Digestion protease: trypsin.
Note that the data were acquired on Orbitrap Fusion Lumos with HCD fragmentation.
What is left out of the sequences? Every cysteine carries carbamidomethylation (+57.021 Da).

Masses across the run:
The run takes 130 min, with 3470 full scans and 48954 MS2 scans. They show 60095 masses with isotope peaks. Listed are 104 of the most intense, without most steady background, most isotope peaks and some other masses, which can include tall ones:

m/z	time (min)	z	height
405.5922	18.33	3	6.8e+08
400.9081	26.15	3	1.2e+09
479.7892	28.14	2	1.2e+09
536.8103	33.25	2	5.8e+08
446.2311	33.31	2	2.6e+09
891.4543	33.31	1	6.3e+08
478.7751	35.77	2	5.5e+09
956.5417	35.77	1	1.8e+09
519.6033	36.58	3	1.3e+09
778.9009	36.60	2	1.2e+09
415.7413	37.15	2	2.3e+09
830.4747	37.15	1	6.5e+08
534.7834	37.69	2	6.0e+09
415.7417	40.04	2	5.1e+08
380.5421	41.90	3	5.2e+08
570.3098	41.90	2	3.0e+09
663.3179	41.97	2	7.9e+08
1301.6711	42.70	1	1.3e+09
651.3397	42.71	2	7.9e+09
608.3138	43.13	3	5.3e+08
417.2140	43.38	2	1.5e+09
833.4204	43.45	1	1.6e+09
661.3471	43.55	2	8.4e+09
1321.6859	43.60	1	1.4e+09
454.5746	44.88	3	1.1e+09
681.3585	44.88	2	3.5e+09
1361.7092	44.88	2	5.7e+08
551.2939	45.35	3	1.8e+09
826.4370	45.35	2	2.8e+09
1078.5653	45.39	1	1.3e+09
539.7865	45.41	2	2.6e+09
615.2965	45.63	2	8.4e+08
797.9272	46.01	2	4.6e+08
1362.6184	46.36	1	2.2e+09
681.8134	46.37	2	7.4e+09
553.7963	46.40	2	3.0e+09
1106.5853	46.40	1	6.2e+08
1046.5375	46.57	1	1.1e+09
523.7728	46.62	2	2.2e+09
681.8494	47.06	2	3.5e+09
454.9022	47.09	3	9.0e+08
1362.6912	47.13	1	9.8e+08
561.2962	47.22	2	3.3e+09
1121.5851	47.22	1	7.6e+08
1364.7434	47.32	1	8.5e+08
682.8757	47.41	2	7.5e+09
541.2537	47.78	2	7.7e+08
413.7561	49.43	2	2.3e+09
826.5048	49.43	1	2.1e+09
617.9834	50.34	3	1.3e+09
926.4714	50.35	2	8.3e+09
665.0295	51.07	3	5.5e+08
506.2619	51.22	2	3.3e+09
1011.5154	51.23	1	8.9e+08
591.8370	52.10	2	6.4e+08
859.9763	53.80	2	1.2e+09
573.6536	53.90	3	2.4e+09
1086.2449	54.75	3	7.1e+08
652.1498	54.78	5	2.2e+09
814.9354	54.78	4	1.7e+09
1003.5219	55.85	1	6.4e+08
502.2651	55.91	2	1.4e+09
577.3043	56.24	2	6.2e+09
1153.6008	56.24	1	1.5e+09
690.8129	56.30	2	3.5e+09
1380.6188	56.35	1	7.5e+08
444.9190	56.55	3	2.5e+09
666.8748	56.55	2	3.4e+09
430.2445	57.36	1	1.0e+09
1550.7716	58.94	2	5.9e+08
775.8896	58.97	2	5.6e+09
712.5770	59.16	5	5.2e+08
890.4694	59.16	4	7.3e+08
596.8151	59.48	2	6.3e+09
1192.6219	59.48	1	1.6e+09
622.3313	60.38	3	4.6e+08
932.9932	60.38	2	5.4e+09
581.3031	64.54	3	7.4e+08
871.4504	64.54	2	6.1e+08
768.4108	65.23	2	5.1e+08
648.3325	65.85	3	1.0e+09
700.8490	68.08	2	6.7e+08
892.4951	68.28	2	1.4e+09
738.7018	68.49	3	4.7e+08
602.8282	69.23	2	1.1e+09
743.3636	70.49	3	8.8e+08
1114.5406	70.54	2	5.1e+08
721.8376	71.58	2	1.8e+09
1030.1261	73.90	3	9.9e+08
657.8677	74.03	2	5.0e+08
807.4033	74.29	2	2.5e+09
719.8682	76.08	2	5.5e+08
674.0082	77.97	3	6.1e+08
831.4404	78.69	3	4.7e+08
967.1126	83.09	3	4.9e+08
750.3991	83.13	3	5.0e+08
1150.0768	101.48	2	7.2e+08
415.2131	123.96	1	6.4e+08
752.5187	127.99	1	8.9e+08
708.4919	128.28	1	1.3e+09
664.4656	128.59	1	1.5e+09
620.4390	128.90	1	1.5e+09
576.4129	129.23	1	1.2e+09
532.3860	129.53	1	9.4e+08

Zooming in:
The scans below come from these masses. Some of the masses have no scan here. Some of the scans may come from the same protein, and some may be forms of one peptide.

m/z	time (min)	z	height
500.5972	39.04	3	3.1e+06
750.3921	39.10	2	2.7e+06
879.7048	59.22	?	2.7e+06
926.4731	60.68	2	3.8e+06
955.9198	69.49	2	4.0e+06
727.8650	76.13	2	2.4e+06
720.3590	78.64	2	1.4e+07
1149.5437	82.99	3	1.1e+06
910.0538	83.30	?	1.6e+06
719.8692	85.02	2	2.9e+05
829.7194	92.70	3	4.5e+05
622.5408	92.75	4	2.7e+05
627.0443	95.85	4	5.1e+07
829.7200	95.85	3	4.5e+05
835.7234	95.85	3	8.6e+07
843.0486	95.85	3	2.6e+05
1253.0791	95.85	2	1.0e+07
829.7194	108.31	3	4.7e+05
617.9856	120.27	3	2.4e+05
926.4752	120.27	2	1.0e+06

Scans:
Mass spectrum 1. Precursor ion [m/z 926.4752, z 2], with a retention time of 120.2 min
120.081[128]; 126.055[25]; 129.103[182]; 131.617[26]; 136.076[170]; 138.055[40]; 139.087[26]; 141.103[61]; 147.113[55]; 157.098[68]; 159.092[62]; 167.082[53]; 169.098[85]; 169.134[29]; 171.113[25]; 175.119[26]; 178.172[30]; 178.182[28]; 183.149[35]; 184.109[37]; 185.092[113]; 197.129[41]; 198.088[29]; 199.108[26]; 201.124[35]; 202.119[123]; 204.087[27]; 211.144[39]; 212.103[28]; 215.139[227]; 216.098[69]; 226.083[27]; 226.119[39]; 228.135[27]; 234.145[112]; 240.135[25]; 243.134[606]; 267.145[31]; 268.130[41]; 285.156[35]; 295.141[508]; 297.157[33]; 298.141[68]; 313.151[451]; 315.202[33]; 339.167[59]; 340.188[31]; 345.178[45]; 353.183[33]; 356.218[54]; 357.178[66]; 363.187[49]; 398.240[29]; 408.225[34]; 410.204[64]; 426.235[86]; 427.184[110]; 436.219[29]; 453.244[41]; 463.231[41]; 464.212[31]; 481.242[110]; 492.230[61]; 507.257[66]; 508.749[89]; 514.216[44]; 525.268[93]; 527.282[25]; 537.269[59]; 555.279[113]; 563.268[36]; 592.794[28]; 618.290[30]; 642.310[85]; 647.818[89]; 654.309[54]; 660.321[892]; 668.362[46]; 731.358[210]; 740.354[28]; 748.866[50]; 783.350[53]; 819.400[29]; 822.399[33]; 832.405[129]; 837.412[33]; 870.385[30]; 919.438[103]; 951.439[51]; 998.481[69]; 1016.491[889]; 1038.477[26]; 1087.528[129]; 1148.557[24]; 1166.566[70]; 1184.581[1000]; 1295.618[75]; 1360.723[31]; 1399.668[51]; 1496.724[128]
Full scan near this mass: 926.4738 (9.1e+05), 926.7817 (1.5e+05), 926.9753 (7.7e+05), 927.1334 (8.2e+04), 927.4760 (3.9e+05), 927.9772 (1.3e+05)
Proposed sequence: LEIPSQPAPSTAPAEESK
Confidence: 99%
Next best: none
Explained peaks:
y1 +K: 147.113
y2 +S: 234.145
y3 +E: 363.187
y4 +E: 492.230
y5 +A: 563.268
y6 +P: 660.321
y7 +A: 731.358
y8 +T: 832.405
y9 +S: 919.438
y10 +P: 1016.491
y10(2+): 508.749
y11 +A: 1087.528
y12 +P: 1184.581
y12(2+): 592.794
y14 +SQ: 1399.668
y15 +P: 1496.724
y15(2+): 748.866
b2 +LE: 243.134
b3 +I: 356.218
b6 +PSQ: 668.362
b14: 1360.723
y1-H2O: 129.103
y3-H2O: 345.178
y6-H2O: 642.310
y10-H2O: 998.481
y12-H2O: 1166.566
y13-NH3: 1295.618
y13-H2O(2+): 647.818
y15-NH3(2+): 740.354
a2: 215.139
int PA-CO: 141.103
int PS-CO: 157.098
int PS-H2O: 167.082
int PA: 169.098
int IP-CO: 183.149
int PS: 185.092
int SQ-H2O: 198.088
int IP: 211.144
int SQ: 216.098
int QP: 226.119
int APA: 240.135
int PSQ-H2O: 295.141
int QPA: 297.157
int PAE: 298.141
int PSQ: 313.151
int EIP: 340.188
int PAPS: 353.183
int APST: 357.178
int PSQP: 410.204
int IPSQ: 426.235
int PAEE: 427.184
int PSQPA: 481.242
int PAEES: 514.216
int PAPSTA: 525.268

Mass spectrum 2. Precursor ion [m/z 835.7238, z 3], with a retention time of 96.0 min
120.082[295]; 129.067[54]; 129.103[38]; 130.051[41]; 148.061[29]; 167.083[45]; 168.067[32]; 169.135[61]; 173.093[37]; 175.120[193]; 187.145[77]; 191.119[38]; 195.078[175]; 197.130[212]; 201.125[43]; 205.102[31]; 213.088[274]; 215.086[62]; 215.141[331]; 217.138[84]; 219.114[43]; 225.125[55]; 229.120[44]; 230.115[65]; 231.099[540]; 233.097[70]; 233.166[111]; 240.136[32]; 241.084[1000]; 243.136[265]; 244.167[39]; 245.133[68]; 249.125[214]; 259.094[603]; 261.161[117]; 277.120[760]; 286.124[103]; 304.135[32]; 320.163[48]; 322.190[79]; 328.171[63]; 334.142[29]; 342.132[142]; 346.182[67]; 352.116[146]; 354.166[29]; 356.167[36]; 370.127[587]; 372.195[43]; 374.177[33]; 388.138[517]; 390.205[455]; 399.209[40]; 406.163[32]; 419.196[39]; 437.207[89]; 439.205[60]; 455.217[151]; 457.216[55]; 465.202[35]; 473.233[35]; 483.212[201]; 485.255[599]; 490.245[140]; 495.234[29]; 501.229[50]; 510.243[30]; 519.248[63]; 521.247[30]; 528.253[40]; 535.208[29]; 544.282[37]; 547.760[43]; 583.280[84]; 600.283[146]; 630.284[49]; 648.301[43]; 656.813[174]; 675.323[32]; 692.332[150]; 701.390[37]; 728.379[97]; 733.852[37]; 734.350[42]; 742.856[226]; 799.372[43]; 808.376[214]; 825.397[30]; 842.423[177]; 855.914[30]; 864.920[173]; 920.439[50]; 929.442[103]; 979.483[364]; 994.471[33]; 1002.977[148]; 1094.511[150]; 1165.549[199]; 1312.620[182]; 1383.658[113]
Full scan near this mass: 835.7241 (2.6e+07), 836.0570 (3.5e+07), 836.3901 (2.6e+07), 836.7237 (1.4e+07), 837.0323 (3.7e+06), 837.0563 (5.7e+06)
Proposed sequence: EEEIFELMTAFADHNKDYFR
Confidence: 99%
Next best: none
Explained peaks:
y1 +R: 175.120
y2 +F: 322.190
y3 +Y: 485.255
y4 +D: 600.283
y5 +K: 728.379
y6 +N: 842.423
y7 +H: 979.483
y7(2+): 490.245
y8 +D: 1094.511
y8(2+): 547.760
y9 +A: 1165.549
y9(2+): 583.280
y10 +F: 1312.620
y10(2+): 656.813
y11 +A: 1383.658
y11(2+): 692.332
y12(2+) +T: 742.856
y13(2+) +M: 808.376
y14(2+) +L: 864.920
y15(2+) +E: 929.442
y16(2+) +F: 1002.977
b2 +EE: 259.094
b3 +E: 388.138
y6-NH3: 825.397
y10-NH3(2+): 648.301
y12-H2O(2+): 733.852
y12-NH3(2+): 734.350
y13-H2O(2+): 799.372
y14-H2O(2+): 855.914
y15-H2O(2+): 920.439
y16-NH3(2+): 994.471
b2-H2O: 241.084
b3-H2O: 370.127
b4-H2O: 483.212
b5-H2O: 630.284
a2: 231.099
int TA: 173.093
int AF-CO: 191.119
int MT-CO: 205.102
int MT-H2O: 215.086
int EI-CO: 215.141
int LM-CO: 217.138
int AF: 219.114
int EI-H2O: 225.125
int MT: 233.097
int IF-CO: 233.166
int EI: 243.136
int LM: 245.133
int FE-CO: 249.125
int IF: 261.161
int FE: 277.120
int MTA-H2O: 286.124
int MTA: 304.135
int TAF: 320.163
int LMT-H2O: 328.171
int FAD: 334.142
int LMT: 346.182
int ELM-H2O: 356.167
int EIF-H2O: 372.195
int ELM: 374.177
int EIF: 390.205
int DHNK: 495.234
int EEIF: 519.248
int FELM: 521.247
F immonium: 120.082

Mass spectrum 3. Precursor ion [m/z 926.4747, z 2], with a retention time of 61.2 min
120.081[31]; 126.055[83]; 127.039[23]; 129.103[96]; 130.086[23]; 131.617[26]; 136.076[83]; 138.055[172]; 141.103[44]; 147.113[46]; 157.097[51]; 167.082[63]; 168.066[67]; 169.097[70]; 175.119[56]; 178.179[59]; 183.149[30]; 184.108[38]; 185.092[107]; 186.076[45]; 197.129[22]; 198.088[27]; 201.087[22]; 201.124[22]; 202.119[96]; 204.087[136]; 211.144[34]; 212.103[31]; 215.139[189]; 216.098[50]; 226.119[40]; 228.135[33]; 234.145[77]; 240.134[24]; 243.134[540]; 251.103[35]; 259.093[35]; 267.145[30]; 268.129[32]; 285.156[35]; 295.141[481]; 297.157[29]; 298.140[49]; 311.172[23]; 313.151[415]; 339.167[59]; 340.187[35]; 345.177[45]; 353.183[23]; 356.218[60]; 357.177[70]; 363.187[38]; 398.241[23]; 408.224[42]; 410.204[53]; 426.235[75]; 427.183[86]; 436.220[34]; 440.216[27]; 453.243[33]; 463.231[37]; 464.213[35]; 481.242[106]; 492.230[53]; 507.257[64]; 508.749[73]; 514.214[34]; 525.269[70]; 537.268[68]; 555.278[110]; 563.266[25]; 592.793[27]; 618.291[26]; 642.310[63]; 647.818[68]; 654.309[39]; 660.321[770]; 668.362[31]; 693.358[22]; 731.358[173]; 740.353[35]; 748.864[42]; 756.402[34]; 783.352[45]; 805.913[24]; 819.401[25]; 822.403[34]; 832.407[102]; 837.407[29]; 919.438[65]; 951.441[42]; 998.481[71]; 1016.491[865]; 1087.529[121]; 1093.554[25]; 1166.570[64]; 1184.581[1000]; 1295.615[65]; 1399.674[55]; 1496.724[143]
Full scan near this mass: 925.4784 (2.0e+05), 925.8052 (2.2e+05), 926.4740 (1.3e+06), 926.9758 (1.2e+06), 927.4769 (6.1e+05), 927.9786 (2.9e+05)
The same precursor as scan 1, but 59 min earlier. Recurring here: scan 1's y10, y10(2+), y11, y12, y12(2+), y14, y15 and y15(2+).
Proposed sequence: LEIPSQPAPSTAPAEESK
Confidence: 99%
Next best: none
Explained peaks:
y1 +K: 147.113
y2 +S: 234.145
y3 +E: 363.187
y4 +E: 492.230
y5 +A: 563.266
y6 +P: 660.321
y7 +A: 731.358
y8 +T: 832.407
y9 +S: 919.438
y10 +P: 1016.491
y10(2+): 508.749
y11 +A: 1087.529
y12 +P: 1184.581
y12(2+): 592.793
y14 +SQ: 1399.674
y15 +P: 1496.724
y15(2+): 748.864
b2 +LE: 243.134
b3 +I: 356.218
b6 +PSQ: 668.362
y1-H2O: 129.103
y1-NH3: 130.086
y3-H2O: 345.177
y6-H2O: 642.310
y10-H2O: 998.481
y12-H2O: 1166.570
y13-NH3: 1295.615
y13-H2O(2+): 647.818
y15-NH3(2+): 740.353
a2: 215.139
int PA-CO: 141.103
int PS-CO: 157.097
int PS-H2O: 167.082
int PA: 169.097
int IP-CO: 183.149
int PS: 185.092
int SQ-H2O: 198.088
int AE: 201.087
int IP: 211.144
int SQ: 216.098
int QP: 226.119
int APA: 240.134
int EE: 259.093
int PSQ-H2O: 295.141
int QPA: 297.157
int PAE: 298.140
int PSQ: 313.151
int EIP: 340.187
int PAPS: 353.183
int APST: 357.177
int PSQP: 410.204
int IPSQ: 426.235
int PAEE: 427.183
int PSQPA: 481.242
int PAEES: 514.214
int PAPSTA: 525.269

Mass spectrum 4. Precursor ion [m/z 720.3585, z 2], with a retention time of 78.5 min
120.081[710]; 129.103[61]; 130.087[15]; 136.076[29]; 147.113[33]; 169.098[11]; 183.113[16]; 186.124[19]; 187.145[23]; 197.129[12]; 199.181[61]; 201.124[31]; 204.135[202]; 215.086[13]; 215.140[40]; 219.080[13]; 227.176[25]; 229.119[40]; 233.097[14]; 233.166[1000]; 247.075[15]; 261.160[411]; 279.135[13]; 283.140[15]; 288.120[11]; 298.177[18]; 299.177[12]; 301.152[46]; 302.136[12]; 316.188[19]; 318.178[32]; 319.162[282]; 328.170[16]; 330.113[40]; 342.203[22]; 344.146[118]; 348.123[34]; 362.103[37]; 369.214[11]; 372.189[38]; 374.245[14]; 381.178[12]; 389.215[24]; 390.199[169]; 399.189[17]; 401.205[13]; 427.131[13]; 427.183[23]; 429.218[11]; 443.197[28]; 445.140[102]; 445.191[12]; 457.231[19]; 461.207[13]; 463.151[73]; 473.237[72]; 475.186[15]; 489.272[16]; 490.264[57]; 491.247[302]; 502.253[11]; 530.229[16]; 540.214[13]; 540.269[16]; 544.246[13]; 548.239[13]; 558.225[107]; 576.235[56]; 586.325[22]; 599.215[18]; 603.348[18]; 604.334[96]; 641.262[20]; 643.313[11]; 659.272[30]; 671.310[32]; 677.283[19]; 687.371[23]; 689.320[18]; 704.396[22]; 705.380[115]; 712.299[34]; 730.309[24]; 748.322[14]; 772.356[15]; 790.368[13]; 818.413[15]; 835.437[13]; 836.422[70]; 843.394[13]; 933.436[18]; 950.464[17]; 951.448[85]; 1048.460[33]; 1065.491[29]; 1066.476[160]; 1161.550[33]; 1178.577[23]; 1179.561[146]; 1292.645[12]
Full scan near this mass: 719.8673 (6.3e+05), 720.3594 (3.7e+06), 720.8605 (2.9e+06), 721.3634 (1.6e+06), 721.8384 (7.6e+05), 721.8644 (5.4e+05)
Proposed sequence: FLLDDMTITAN[+0.9840]GK
Confidence: 99%
Next best: none
Explained peaks:
y1 +K: 147.113
y2 +G: 204.135
y3 +N[+0.9840]: 319.162
y4 +A: 390.199
y5 +T: 491.247
y6 +I: 604.334
y7 +T: 705.380
y8 +M: 836.422
y9 +D: 951.448
y10 +D: 1066.476
y11 +L: 1179.561
y12 +L: 1292.645
b2 +FL: 261.160
b3 +L: 374.245
b4 +D: 489.272
y1-H2O: 129.103
y1-NH3: 130.087
y2-H2O: 186.124
y3-H2O: 301.152
y3-NH3: 302.136
y4-H2O: 372.189
y5-H2O: 473.237
y6-H2O: 586.325
y7-H2O: 687.371
y8-H2O: 818.413
y9-H2O: 933.436
y10-H2O: 1048.460
y11-H2O: 1161.550
a2: 233.166
int TI-CO: 187.145
int TI-H2O: 197.129
int LL-CO: 199.181
int LD-CO: 201.124
int MT-H2O: 215.086
int TI: 215.140
int DM-CO: 219.080
int LL: 227.176
int LD: 229.119
int MT: 233.097
int DM: 247.075
int TAN[+0.9840]: 288.120
int TIT-H2O: 298.177
int TIT: 316.188
int DMT-H2O: 330.113
int LLD: 342.203
int LDD: 344.146
int DMT: 348.123
int DDM: 362.103
int ITAN[+0.9840]: 401.205
int LLDD: 457.231
int DMTI: 461.207
int DDMT: 463.151
int LDDM: 475.186
F immonium: 120.081

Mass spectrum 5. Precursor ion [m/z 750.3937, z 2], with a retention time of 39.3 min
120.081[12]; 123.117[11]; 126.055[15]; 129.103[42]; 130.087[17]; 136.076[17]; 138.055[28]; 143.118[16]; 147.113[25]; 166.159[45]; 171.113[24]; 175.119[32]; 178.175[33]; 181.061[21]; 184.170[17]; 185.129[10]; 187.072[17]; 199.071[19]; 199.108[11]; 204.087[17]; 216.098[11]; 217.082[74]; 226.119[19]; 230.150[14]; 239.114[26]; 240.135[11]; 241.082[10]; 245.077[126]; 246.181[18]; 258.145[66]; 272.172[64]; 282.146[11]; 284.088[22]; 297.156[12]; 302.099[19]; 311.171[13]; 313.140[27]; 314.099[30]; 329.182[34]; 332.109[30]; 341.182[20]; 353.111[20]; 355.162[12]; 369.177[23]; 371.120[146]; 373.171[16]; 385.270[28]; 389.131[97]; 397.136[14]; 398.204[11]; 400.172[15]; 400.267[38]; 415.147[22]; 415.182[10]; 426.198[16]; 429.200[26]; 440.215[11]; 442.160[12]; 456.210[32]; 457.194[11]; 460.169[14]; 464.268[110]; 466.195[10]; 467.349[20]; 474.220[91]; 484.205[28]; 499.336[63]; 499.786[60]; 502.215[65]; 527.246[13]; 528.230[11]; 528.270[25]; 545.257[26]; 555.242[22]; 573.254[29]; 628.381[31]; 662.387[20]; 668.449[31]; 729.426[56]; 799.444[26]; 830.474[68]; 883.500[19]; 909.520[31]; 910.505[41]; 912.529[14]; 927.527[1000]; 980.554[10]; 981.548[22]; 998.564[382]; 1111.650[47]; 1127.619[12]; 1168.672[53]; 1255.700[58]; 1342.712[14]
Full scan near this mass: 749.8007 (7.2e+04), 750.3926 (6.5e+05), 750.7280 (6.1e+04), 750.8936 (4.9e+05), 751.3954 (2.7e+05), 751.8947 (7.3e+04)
Proposed sequence: DESGLAPTTEVKPR
Confidence: 99%
Next best: none
Explained peaks:
y1 +R: 175.119
y2 +P: 272.172
y3 +K: 400.267
y4 +V: 499.336
y5 +E: 628.381
y6 +T: 729.426
y7 +T: 830.474
y8 +P: 927.527
y8(2+): 464.268
y9 +A: 998.564
y9(2+): 499.786
y10 +L: 1111.650
y11 +G: 1168.672
y12 +S: 1255.700
b2 +DE: 245.077
b3 +S: 332.109
b4 +G: 389.131
b5 +L: 502.215
b6 +A: 573.254
y8-H2O: 909.520
y8-NH3: 910.505
y9-H2O: 980.554
b3-H2O: 314.099
b4-H2O: 371.120
b5-H2O: 484.205
b6-H2O: 555.242
a2: 217.082
a5: 474.220
a6: 545.257
int GL-CO: 143.118
int GL: 171.113
int LA: 185.129
int PT: 199.108
int SGL-H2O: 240.135
int SGL: 258.145
int SGLA: 329.182
int PTTE: 429.200
int PTTEV: 528.270

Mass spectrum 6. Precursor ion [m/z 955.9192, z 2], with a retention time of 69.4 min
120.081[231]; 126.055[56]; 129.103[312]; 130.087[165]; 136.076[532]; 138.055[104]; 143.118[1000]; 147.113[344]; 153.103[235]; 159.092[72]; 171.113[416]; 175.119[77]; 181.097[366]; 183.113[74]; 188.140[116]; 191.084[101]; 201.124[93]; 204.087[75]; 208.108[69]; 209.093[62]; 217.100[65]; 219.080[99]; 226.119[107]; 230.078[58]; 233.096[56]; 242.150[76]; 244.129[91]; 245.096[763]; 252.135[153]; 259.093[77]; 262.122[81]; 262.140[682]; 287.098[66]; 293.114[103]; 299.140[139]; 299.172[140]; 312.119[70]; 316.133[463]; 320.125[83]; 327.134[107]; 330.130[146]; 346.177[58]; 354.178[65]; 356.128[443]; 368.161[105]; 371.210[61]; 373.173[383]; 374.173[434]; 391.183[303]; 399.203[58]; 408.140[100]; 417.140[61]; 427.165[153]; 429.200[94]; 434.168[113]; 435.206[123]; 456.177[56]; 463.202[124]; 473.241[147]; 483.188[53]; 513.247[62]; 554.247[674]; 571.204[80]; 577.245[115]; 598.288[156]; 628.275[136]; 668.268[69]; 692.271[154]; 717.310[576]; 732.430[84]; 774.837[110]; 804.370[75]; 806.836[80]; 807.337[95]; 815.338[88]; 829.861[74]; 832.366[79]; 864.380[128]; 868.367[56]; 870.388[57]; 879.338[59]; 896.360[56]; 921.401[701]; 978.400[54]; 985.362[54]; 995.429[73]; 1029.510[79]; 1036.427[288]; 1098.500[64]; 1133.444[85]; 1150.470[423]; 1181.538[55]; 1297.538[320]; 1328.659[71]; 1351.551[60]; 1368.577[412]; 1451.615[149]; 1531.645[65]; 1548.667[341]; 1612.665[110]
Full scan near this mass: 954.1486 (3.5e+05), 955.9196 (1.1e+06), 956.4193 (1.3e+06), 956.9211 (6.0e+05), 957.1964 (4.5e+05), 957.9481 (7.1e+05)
Proposed sequence: GLQPM[+15.9949]AFNDGFYYEDK
Confidence: 99%
Next best: none
Explained peaks:
y1 +K: 147.113
y2 +D: 262.140
y3 +E: 391.183
y4 +Y: 554.247
y5 +Y: 717.310
y6 +F: 864.380
y7 +G: 921.401
y8 +D: 1036.427
y9 +N: 1150.470
y10 +F: 1297.538
y11 +A: 1368.577
y13 +PM[+15.9949]: 1612.665
y13(2+): 806.836
b2 +GL: 171.113
b3 +Q: 299.172
y1-H2O: 129.103
y1-NH3: 130.087
y2-H2O: 244.129
y3-H2O: 373.173
y9-NH3: 1133.444
y11-NH3: 1351.551
y12-CH4SO: 1451.615
y13-CH4SO: 1548.667
y13-CH4SO(2+): 774.837
b2-H2O: 153.103
a2: 143.118
int M[+15.9949]A-CO: 191.084
int PM[+15.9949]-CO: 217.100
int M[+15.9949]A: 219.080
int QP: 226.119
int ND: 230.078
int LQ: 242.150
int PM[+15.9949]: 245.096
int NDG: 287.098
int YE: 293.114
int YY-CO: 299.140
int PM[+15.9949]A: 316.133
int DGF: 320.125
int YY: 327.134
int GFY: 368.161
int YED: 408.140
int FNDG: 434.168
int YYE: 456.177
int PM[+15.9949]AF: 463.202
int DGFY: 483.188
int YYED: 571.204
int PM[+15.9949]AFN: 577.245
int PM[+15.9949]AFND: 692.271
F immonium: 120.081
Y immonium: 136.076
y13(2+) M+1: 807.337

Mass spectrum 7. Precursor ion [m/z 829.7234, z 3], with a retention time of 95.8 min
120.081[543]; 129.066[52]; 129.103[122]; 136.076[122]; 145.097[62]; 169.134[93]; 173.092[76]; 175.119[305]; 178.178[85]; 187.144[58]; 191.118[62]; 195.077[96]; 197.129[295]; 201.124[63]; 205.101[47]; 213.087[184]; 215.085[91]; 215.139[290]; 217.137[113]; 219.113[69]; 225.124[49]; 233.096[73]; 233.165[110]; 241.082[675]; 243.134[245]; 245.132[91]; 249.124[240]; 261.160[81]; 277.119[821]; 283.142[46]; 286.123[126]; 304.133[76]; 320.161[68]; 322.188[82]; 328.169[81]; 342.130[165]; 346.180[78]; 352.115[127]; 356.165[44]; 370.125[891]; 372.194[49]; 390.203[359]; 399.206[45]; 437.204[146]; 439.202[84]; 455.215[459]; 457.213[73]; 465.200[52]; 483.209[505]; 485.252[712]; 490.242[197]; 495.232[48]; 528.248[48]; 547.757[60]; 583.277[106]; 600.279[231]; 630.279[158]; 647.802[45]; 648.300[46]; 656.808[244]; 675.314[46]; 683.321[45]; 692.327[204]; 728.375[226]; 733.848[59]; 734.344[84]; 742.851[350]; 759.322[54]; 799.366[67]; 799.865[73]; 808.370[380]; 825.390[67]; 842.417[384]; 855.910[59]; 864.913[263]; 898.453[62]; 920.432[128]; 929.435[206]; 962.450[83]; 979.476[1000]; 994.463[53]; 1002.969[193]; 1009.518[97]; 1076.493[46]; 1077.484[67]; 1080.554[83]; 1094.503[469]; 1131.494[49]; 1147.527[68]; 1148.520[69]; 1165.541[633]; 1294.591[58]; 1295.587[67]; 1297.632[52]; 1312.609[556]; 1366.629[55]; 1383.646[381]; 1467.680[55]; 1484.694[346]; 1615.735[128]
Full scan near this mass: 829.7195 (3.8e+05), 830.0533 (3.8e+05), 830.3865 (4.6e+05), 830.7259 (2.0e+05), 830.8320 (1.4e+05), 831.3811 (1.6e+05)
Proposed sequence: E[-18.0106]EEIFELMTAFADHNKDYFR
Confidence: 30%
Next best: EE[-18.0106]EIFELMTAFADHNKDYFR (prob. 30%); EEE[-18.0106]IFELMTAFADHNKDYFR (prob. 30%)
Explained peaks, assuming the first:
y1 +R: 175.119
y2 +F: 322.188
y3 +Y: 485.252
y4 +D: 600.279
y5 +K: 728.375
y6 +N: 842.417
y7 +H: 979.476
y7(2+): 490.242
y8 +D: 1094.503
y8(2+): 547.757
y9 +A: 1165.541
y9(2+): 583.277
y10 +F: 1312.609
y10(2+): 656.808
y11 +A: 1383.646
y11(2+): 692.327
y12 +T: 1484.694
y12(2+): 742.851
y13 +M: 1615.735
y13(2+): 808.370
y14(2+) +L: 864.913
y15(2+) +E: 929.435
y16(2+) +F: 1002.969
b2 +E[-18.0106]E: 241.082
b3 +E: 370.125
b4 +I: 483.209
b5 +F: 630.279
b6 +E: 759.322
y6-NH3: 825.390
y7-NH3: 962.450
y8-H2O: 1076.493
y8-NH3: 1077.484
y9-H2O: 1147.527
y9-NH3: 1148.520
y10-H2O: 1294.591
y10-NH3: 1295.587
y10-H2O(2+): 647.802
y10-NH3(2+): 648.300
y11-NH3: 1366.629
y11-H2O(2+): 683.321
y12-NH3: 1467.680
y12-H2O(2+): 733.848
y12-NH3(2+): 734.344
y13-H2O(2+): 799.366
y13-NH3(2+): 799.865
y14-H2O(2+): 855.910
y15-H2O(2+): 920.432
y16-NH3(2+): 994.463
b3-H2O: 352.115
b4-H2O: 465.200
a2: 213.087
a3: 342.130
a4: 455.215
int TA-CO: 145.097
int TA: 173.092
int AF-CO: 191.118
int MT-CO: 205.101
int MT-H2O: 215.085
int EI-CO: 215.139
int LM-CO: 217.137
int AF: 219.113
int EI-H2O: 225.124
int MT: 233.096
int IF-CO: 233.165
int EI: 243.134
int LM: 245.132
int FE-CO: 249.124
int IF: 261.160
int FE: 277.119
int MTA-H2O: 286.123
int MTA: 304.133
int TAF: 320.161
int LMT-H2O: 328.169
int LMT: 346.180
int EIF-H2O: 372.194
int EIF: 390.203
int DHNK: 495.232
F immonium: 120.081
Y immonium: 136.076

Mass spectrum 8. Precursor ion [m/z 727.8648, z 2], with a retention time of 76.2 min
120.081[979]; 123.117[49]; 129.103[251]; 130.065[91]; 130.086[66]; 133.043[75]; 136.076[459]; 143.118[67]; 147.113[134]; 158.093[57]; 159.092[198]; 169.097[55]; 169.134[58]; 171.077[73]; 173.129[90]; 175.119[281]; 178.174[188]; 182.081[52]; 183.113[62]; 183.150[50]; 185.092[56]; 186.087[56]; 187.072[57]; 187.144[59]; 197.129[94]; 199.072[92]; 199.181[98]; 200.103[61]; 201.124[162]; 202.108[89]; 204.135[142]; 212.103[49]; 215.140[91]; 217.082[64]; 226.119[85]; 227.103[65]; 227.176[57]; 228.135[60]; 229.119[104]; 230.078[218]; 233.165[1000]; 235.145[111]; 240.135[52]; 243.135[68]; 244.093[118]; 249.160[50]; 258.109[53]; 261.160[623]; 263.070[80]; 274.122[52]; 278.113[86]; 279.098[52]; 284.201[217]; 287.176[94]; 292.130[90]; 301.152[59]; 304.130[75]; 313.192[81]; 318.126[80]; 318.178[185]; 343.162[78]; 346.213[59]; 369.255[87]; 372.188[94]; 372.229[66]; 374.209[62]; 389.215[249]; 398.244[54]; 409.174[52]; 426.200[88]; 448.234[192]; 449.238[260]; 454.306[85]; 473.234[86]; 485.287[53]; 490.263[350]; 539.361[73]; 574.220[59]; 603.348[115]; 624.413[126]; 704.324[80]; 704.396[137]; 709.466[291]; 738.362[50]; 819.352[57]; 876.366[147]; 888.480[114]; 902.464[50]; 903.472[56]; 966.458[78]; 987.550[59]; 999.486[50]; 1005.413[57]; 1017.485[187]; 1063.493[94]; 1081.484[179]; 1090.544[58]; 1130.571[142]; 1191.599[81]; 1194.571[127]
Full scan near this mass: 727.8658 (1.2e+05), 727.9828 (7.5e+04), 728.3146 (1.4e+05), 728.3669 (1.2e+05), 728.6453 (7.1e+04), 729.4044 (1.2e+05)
Compared with scan 4, the neutral mass is about 15.01 Da heavier. Recurring here: that scan's b2, y1 and y2. Shifted by that mass: scan 4's y9 to 966.458, y10 to 1081.484, y11 to 1194.571.
Proposed sequence: FLLDDM[+15.9949]TITANGK
Confidence: 99%
Next best: none
Explained peaks:
y1 +K: 147.113
y2 +G: 204.135
y3 +N: 318.178
y4 +A: 389.215
y5 +T: 490.263
y6 +I: 603.348
y7 +T: 704.396
y9 +DM[+15.9949]: 966.458
y10 +D: 1081.484
y11 +L: 1194.571
b2 +FL: 261.160
y1-H2O: 129.103
y1-NH3: 130.086
y3-NH3: 301.152
y4-NH3: 372.188
y5-NH3: 473.234
y9-CH4SO: 902.464
y10-CH4SO: 1017.485
y11-CH4SO: 1130.571
a2: 233.165
F immonium: 120.081
y9-CH4SO M+1: 903.472

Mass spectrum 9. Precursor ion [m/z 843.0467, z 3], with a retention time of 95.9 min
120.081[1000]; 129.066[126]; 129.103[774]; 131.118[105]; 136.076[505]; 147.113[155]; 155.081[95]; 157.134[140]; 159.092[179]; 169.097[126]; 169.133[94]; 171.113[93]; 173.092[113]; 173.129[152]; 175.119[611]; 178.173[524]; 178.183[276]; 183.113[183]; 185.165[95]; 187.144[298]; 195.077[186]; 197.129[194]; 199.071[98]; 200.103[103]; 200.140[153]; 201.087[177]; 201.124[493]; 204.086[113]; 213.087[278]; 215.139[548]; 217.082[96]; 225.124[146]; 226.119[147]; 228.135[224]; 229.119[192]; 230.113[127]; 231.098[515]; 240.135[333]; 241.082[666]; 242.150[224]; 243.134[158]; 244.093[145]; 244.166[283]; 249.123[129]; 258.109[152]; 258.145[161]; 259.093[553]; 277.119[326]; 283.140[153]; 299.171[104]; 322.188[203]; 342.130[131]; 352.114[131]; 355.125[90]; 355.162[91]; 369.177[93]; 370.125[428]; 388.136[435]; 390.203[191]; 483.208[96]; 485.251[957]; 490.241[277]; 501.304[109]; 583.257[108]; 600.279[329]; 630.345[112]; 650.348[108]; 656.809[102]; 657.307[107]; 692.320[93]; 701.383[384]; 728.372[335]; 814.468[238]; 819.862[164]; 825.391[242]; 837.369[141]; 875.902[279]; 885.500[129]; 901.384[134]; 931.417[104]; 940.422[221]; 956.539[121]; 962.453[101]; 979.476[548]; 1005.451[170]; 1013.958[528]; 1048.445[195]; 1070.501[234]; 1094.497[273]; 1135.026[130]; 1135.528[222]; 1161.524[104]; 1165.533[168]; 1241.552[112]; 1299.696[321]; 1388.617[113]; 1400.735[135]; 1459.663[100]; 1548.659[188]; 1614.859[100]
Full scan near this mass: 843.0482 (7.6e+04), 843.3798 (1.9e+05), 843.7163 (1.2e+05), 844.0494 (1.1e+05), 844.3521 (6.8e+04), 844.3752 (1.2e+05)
Relative to scan 2, this peptide measures about 21.97 Da heavier. Recurring here: scan 2's y4, y5, y7, y7(2+), y8, y9, y10(2+) and y11(2+). Moved by the same mass, divided by the ion's charge: scan 2's y15(2+) to 940.422, y16(2+) to 1013.958.
Proposed sequence: EEEIFELMTAFADHNKDYFR and a sodium ion in place of a proton (+21.982 Da), position not fixed by the fragments
Confidence: 90%
Next best: none
Explained peaks:
y1 +R: 175.119
y2 +F: 322.188
y3 +Y: 485.251
y4 +D: 600.279
y5 +K: 728.372
y7 +HN: 979.476
y7(2+): 490.241
y8 +D: 1094.497
y9 +A: 1165.533
y10(2+) +F: 656.809
y11(2+) +A: 692.320
y15(2+): 940.422
y16(2+) +F: 1013.958
y17(2+) +I: 1070.501
y18(2+) +E: 1135.026
b2 +EE: 259.093
b3 +E: 388.136
b13: 1548.659
y4-NH3: 583.257
y6-NH3: 825.391
y7-NH3: 962.453
y15-H2O(2+): 931.417
y16-NH3(2+): 1005.451
b2-H2O: 241.082
b3-H2O: 370.125
b4-H2O: 483.208
a2: 231.098
prec-NH3(3+): 837.369
int TA-H2O: 155.081
int TA: 173.092
int EI-CO: 215.139
int EI-H2O: 225.124
int EI: 243.134
int EIF: 390.203
F immonium: 120.081
Y immonium: 136.076
y10(2+) M+1: 657.307
y18(2+) M+1: 1135.528

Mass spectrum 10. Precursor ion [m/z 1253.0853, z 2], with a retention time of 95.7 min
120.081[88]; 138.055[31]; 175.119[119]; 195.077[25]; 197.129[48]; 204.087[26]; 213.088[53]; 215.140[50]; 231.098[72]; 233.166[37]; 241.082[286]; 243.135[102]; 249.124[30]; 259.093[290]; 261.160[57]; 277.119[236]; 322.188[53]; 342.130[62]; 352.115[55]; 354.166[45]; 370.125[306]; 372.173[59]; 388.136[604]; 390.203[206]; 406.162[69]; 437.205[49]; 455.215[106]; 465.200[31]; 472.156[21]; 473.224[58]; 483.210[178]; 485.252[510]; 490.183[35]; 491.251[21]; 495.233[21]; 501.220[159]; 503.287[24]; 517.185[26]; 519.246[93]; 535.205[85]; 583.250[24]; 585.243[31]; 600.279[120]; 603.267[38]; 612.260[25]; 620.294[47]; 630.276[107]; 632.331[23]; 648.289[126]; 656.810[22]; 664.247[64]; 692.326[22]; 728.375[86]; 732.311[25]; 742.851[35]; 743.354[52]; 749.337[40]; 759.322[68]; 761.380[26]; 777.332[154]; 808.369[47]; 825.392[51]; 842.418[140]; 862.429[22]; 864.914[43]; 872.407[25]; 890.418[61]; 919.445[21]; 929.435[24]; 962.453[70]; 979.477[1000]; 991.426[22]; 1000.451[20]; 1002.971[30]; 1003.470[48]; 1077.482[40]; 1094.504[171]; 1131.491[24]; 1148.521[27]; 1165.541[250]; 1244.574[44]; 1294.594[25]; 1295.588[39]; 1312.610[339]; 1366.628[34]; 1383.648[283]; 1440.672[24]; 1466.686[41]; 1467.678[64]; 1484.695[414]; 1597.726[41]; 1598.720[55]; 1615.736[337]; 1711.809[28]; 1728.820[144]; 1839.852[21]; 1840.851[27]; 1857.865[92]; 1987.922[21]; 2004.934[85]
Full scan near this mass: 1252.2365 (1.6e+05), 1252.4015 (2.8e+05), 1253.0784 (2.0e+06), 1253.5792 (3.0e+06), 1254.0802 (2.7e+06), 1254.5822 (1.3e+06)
Same neutral mass as scan 2, in a different charge state and at about the same time. Shared peaks include that scan's y10(2+), y11, y11(2+), y12(2+), y13(2+), y14(2+), y15(2+) and y16(2+).
Proposed sequence: EEEIFELMTAFADHNKDYFR
Confidence: 99%
Next best: none
Explained peaks:
y1 +R: 175.119
y2 +F: 322.188
y3 +Y: 485.252
y4 +D: 600.279
y5 +K: 728.375
y6 +N: 842.418
y7 +H: 979.477
y8 +D: 1094.504
y9 +A: 1165.541
y10 +F: 1312.610
y10(2+): 656.810
y11 +A: 1383.648
y11(2+): 692.326
y12 +T: 1484.695
y12(2+): 742.851
y13 +M: 1615.736
y13(2+): 808.369
y14 +L: 1728.820
y14(2+): 864.914
y15 +E: 1857.865
y15(2+): 929.435
y16 +F: 2004.934
y16(2+): 1002.971
b2 +EE: 259.093
b3 +E: 388.136
b4 +I: 501.220
b5 +F: 648.289
b6 +E: 777.332
b7 +L: 890.418
y4-NH3: 583.250
y6-NH3: 825.392
y7-NH3: 962.453
y8-NH3: 1077.482
y9-NH3: 1148.521
y10-H2O: 1294.594
y10-NH3: 1295.588
y11-NH3: 1366.628
y12-H2O: 1466.686
y12-NH3: 1467.678
y13-H2O: 1597.726
y13-NH3: 1598.720
y14-NH3: 1711.809
y15-H2O: 1839.852
y15-NH3: 1840.851
y16-NH3: 1987.922
b2-H2O: 241.082
b3-H2O: 370.125
b4-H2O: 483.210
b5-H2O: 630.276
b6-H2O: 759.322
b7-H2O: 872.407
a2: 231.098
a4: 473.224
a5: 620.294
a6: 749.337
prec-NH3(2+): 1244.574
int EI-CO: 215.140
int IF-CO: 233.166
int EI: 243.135
int FE-CO: 249.124
int IF: 261.160
int FE: 277.119
int EIF: 390.203
int DHNK: 495.233
int IFEL: 503.287
int EEIF: 519.246
F immonium: 120.081
y12(2+) M+1: 743.354
y16(2+) M+1: 1003.470

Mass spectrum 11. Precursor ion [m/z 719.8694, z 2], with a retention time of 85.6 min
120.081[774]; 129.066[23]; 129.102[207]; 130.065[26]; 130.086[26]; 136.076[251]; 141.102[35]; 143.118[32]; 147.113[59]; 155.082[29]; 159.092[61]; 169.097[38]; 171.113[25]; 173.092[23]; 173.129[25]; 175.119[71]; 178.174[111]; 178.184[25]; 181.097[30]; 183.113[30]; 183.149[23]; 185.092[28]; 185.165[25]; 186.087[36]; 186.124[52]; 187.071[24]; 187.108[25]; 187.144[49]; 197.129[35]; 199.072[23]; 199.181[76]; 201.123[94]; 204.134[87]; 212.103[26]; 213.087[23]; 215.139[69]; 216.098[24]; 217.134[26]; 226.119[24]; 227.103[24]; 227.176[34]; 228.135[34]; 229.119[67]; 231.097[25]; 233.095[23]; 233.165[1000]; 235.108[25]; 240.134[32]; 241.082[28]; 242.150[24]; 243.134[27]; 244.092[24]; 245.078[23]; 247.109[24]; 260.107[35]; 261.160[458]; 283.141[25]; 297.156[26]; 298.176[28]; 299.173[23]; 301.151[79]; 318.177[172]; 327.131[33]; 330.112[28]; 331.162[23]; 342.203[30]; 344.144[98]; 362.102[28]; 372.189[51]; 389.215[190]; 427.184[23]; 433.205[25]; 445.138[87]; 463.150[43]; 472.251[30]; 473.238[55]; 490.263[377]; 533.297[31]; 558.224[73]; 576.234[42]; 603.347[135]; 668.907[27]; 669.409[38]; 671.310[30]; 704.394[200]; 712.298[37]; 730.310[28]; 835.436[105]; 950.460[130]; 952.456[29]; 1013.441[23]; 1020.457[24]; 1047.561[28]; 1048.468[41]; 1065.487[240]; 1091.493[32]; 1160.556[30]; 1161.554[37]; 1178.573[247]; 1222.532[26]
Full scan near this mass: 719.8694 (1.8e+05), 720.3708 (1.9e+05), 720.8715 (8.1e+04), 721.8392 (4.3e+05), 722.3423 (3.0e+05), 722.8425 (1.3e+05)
Against scan 4, this peptide measures about 0.98 Da lighter. Shared peaks include scan 4's b2, y1 and y2. Shifted by that mass: scan 4's y3 to 318.177, y4 to 389.215, y5 to 490.263, y6 to 603.347, y7 to 704.394.
Proposed sequence: FLLDDMTITANGK
Confidence: 99%
Next best: none
Explained peaks:
y1 +K: 147.113
y2 +G: 204.134
y3 +N: 318.177
y4 +A: 389.215
y5 +T: 490.263
y6 +I: 603.347
y7 +T: 704.394
y8 +M: 835.436
y9 +D: 950.460
y10 +D: 1065.487
y11 +L: 1178.573
b2 +FL: 261.160
y1-H2O: 129.102
y1-NH3: 130.086
y2-H2O: 186.124
y2-NH3: 187.108
y3-NH3: 301.151
y4-NH3: 372.189
y5-H2O: 472.251
y5-NH3: 473.238
y10-NH3: 1048.468
y11-H2O: 1160.556
y11-NH3: 1161.554
a2: 233.165
int TA-H2O: 155.082
int TA: 173.092
int AN: 186.087
int TI-CO: 187.144
int TI-H2O: 197.129
int LL-CO: 199.181
int LD-CO: 201.123
int TI: 215.139
int LL: 227.176
int LD: 229.119
int MT: 233.095
int LLD: 342.203
int LDD: 344.144
int DDM: 362.102
int DDMT: 463.150
F immonium: 120.081

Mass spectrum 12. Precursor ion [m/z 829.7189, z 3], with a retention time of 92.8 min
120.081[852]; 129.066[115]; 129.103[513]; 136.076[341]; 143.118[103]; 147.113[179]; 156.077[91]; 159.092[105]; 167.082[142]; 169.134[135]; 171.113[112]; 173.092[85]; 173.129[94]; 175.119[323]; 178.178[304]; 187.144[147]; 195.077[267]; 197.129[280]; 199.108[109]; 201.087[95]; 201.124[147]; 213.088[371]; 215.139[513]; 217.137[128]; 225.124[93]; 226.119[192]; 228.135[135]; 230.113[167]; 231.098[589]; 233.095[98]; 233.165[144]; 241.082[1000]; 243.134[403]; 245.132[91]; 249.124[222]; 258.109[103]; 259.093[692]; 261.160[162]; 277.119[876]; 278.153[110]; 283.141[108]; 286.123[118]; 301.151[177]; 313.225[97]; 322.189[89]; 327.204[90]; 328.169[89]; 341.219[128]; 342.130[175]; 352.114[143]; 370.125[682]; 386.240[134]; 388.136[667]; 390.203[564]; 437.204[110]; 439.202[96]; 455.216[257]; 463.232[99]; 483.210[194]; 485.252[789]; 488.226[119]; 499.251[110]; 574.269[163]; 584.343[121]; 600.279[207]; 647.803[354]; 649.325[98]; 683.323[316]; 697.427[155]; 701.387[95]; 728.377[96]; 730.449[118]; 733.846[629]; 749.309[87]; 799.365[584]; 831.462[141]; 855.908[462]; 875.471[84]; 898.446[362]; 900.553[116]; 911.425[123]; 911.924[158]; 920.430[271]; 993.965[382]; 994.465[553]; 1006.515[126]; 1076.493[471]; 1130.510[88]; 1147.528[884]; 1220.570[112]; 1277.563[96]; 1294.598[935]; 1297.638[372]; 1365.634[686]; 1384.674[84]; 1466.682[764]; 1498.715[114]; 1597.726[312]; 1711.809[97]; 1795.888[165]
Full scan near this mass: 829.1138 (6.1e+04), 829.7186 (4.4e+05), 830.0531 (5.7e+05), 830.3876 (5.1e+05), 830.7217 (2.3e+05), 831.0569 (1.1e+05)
Compared with scan 2, this peptide measures about 18.01 Da lighter. Recurring here: scan 2's b2, b3, y1, y2, y3, y4 and y5. Shifted by that mass, divided by the ion's charge: scan 2's y8 to 1076.493, y9 to 1147.528, y9(2+) to 574.269, y10 to 1294.598, y10(2+) to 647.803.
Proposed sequence: EEEIFELMTAFAD[-18.0106]HNKDYFR
Confidence: 85%
Next best: other (prob. 15%)
Explained peaks:
y1 +R: 175.119
y2 +F: 322.189
y3 +Y: 485.252
y4 +D: 600.279
y5 +K: 728.377
y8 +D[-18.0106]HN: 1076.493
y9 +A: 1147.528
y9(2+): 574.269
y10 +F: 1294.598
y10(2+): 647.803
y11 +A: 1365.634
y11(2+): 683.323
y12 +T: 1466.682
y12(2+): 733.846
y13 +M: 1597.726
y13(2+): 799.365
y14(2+) +L: 855.908
y15(2+) +E: 920.430
y16(2+) +F: 993.965
b2 +EE: 259.093
b3 +E: 388.136
y9-NH3: 1130.510
y10-NH3: 1277.563
y15-H2O(2+): 911.425
y15-NH3(2+): 911.924
b2-H2O: 241.082
b3-H2O: 370.125
b4-H2O: 483.210
a2: 231.098
int TA: 173.092
int EI-CO: 215.139
int LM-CO: 217.137
int EI-H2O: 225.124
int MT: 233.095
int IF-CO: 233.165
int EI: 243.134
int LM: 245.132
int FE-CO: 249.124
int IF: 261.160
int FE: 277.119
int EIF: 390.203
F immonium: 120.081
Y immonium: 136.076
y16(2+) M+1: 994.465

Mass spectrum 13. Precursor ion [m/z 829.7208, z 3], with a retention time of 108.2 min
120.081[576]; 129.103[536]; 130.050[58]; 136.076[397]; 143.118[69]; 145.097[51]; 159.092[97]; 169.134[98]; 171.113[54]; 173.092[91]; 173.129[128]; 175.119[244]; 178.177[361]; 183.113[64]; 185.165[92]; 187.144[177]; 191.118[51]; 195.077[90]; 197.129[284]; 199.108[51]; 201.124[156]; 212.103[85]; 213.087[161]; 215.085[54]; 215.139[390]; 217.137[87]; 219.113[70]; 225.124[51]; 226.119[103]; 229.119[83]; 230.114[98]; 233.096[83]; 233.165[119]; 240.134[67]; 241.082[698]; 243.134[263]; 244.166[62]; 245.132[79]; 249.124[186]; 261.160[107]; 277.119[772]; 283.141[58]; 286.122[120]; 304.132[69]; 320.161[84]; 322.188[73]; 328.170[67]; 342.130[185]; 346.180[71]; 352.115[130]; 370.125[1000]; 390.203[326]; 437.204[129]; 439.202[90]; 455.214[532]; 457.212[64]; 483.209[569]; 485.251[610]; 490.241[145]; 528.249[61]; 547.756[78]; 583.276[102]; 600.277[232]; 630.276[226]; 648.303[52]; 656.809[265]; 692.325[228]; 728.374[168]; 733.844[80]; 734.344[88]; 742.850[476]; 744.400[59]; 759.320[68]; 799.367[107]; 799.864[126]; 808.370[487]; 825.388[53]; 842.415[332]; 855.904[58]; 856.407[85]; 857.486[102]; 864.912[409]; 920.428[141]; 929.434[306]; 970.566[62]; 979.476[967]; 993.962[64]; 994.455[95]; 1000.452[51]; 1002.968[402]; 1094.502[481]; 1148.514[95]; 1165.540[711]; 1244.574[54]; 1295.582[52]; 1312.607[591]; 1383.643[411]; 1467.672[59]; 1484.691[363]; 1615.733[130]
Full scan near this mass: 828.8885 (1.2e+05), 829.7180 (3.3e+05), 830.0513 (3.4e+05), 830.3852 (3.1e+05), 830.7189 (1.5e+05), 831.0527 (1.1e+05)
Proposed sequence: EE[-18.0106]EIFELMTAFADHNKDYFR
Confidence: 35%
Next best: EEE[-18.0106]IFELMTAFADHNKDYFR (prob. 30%); E[-18.0106]EEIFELMTAFADHNKDYFR (prob. 25%)
Explained peaks, assuming the first:
y1 +R: 175.119
y2 +F: 322.188
y3 +Y: 485.251
y4 +D: 600.277
y5 +K: 728.374
y6 +N: 842.415
y7 +H: 979.476
y7(2+): 490.241
y8 +D: 1094.502
y8(2+): 547.756
y9 +A: 1165.540
y9(2+): 583.276
y10 +F: 1312.607
y10(2+): 656.809
y11 +A: 1383.643
y11(2+): 692.325
y12 +T: 1484.691
y12(2+): 742.850
y13 +M: 1615.733
y13(2+): 808.370
y14(2+) +L: 864.912
y15(2+) +E: 929.434
y16(2+) +F: 1002.968
b2 +EE[-18.0106]: 241.082
b3 +E: 370.125
b4 +I: 483.209
b5 +F: 630.276
b6 +E: 759.320
y6-NH3: 825.388
y9-NH3: 1148.514
y10-NH3: 1295.582
y12-NH3: 1467.672
y12-H2O(2+): 733.844
y13-H2O(2+): 799.367
y13-NH3(2+): 799.864
y14-H2O(2+): 855.904
y14-NH3(2+): 856.407
y15-H2O(2+): 920.428
y16-H2O(2+): 993.962
y16-NH3(2+): 994.455
b3-H2O: 352.115
a2: 213.087
a3: 342.130
a4: 455.214
int TA-CO: 145.097
int TA: 173.092
int AF-CO: 191.118
int MT-H2O: 215.085
int EI-CO: 215.139
int LM-CO: 217.137
int AF: 219.113
int EI-H2O: 225.124
int MT: 233.096
int IF-CO: 233.165
int EI: 243.134
int LM: 245.132
int FE-CO: 249.124
int IF: 261.160
int FE: 277.119
int MTA-H2O: 286.122
int MTA: 304.132
int TAF: 320.161
int LMT-H2O: 328.170
int LMT: 346.180
int EIF: 390.203
F immonium: 120.081
Y immonium: 136.076
y12-H2O(2+) M+1: 734.344

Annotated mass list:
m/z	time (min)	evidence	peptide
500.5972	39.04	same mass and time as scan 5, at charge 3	DESGLAPTTEVKPR
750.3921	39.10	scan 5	DESGLAPTTEVKPR
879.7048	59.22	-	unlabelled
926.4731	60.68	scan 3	LEIPSQPAPSTAPAEESK
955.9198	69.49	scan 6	GLQPM[+15.9949]AFNDGFYYEDK
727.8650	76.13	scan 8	FLLDDM[+15.9949]TITANGK
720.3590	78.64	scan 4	FLLDDMTITAN[+0.9840]GK
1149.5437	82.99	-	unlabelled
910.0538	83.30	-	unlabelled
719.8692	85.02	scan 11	FLLDDMTITANGK
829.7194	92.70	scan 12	EEEIFELMTAFAD[-18.0106]HNKDYFR
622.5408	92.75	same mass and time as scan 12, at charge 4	EEEIFELMTAFAD[-18.0106]HNKDYFR
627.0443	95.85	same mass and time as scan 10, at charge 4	EEEIFELMTAFADHNKDYFR
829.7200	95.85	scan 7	E[-18.0106]EEIFELMTAFADHNKDYFR (site uncertain)
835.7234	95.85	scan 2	EEEIFELMTAFADHNKDYFR
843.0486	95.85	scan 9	EEEIFELMTAFADHNKDYFR + a sodium ion in place of a proton (+21.982 Da) (site open)
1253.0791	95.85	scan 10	EEEIFELMTAFADHNKDYFR
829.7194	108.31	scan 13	EE[-18.0106]EIFELMTAFADHNKDYFR (site uncertain)
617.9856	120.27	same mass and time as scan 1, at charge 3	LEIPSQPAPSTAPAEESK
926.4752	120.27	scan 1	LEIPSQPAPSTAPAEESK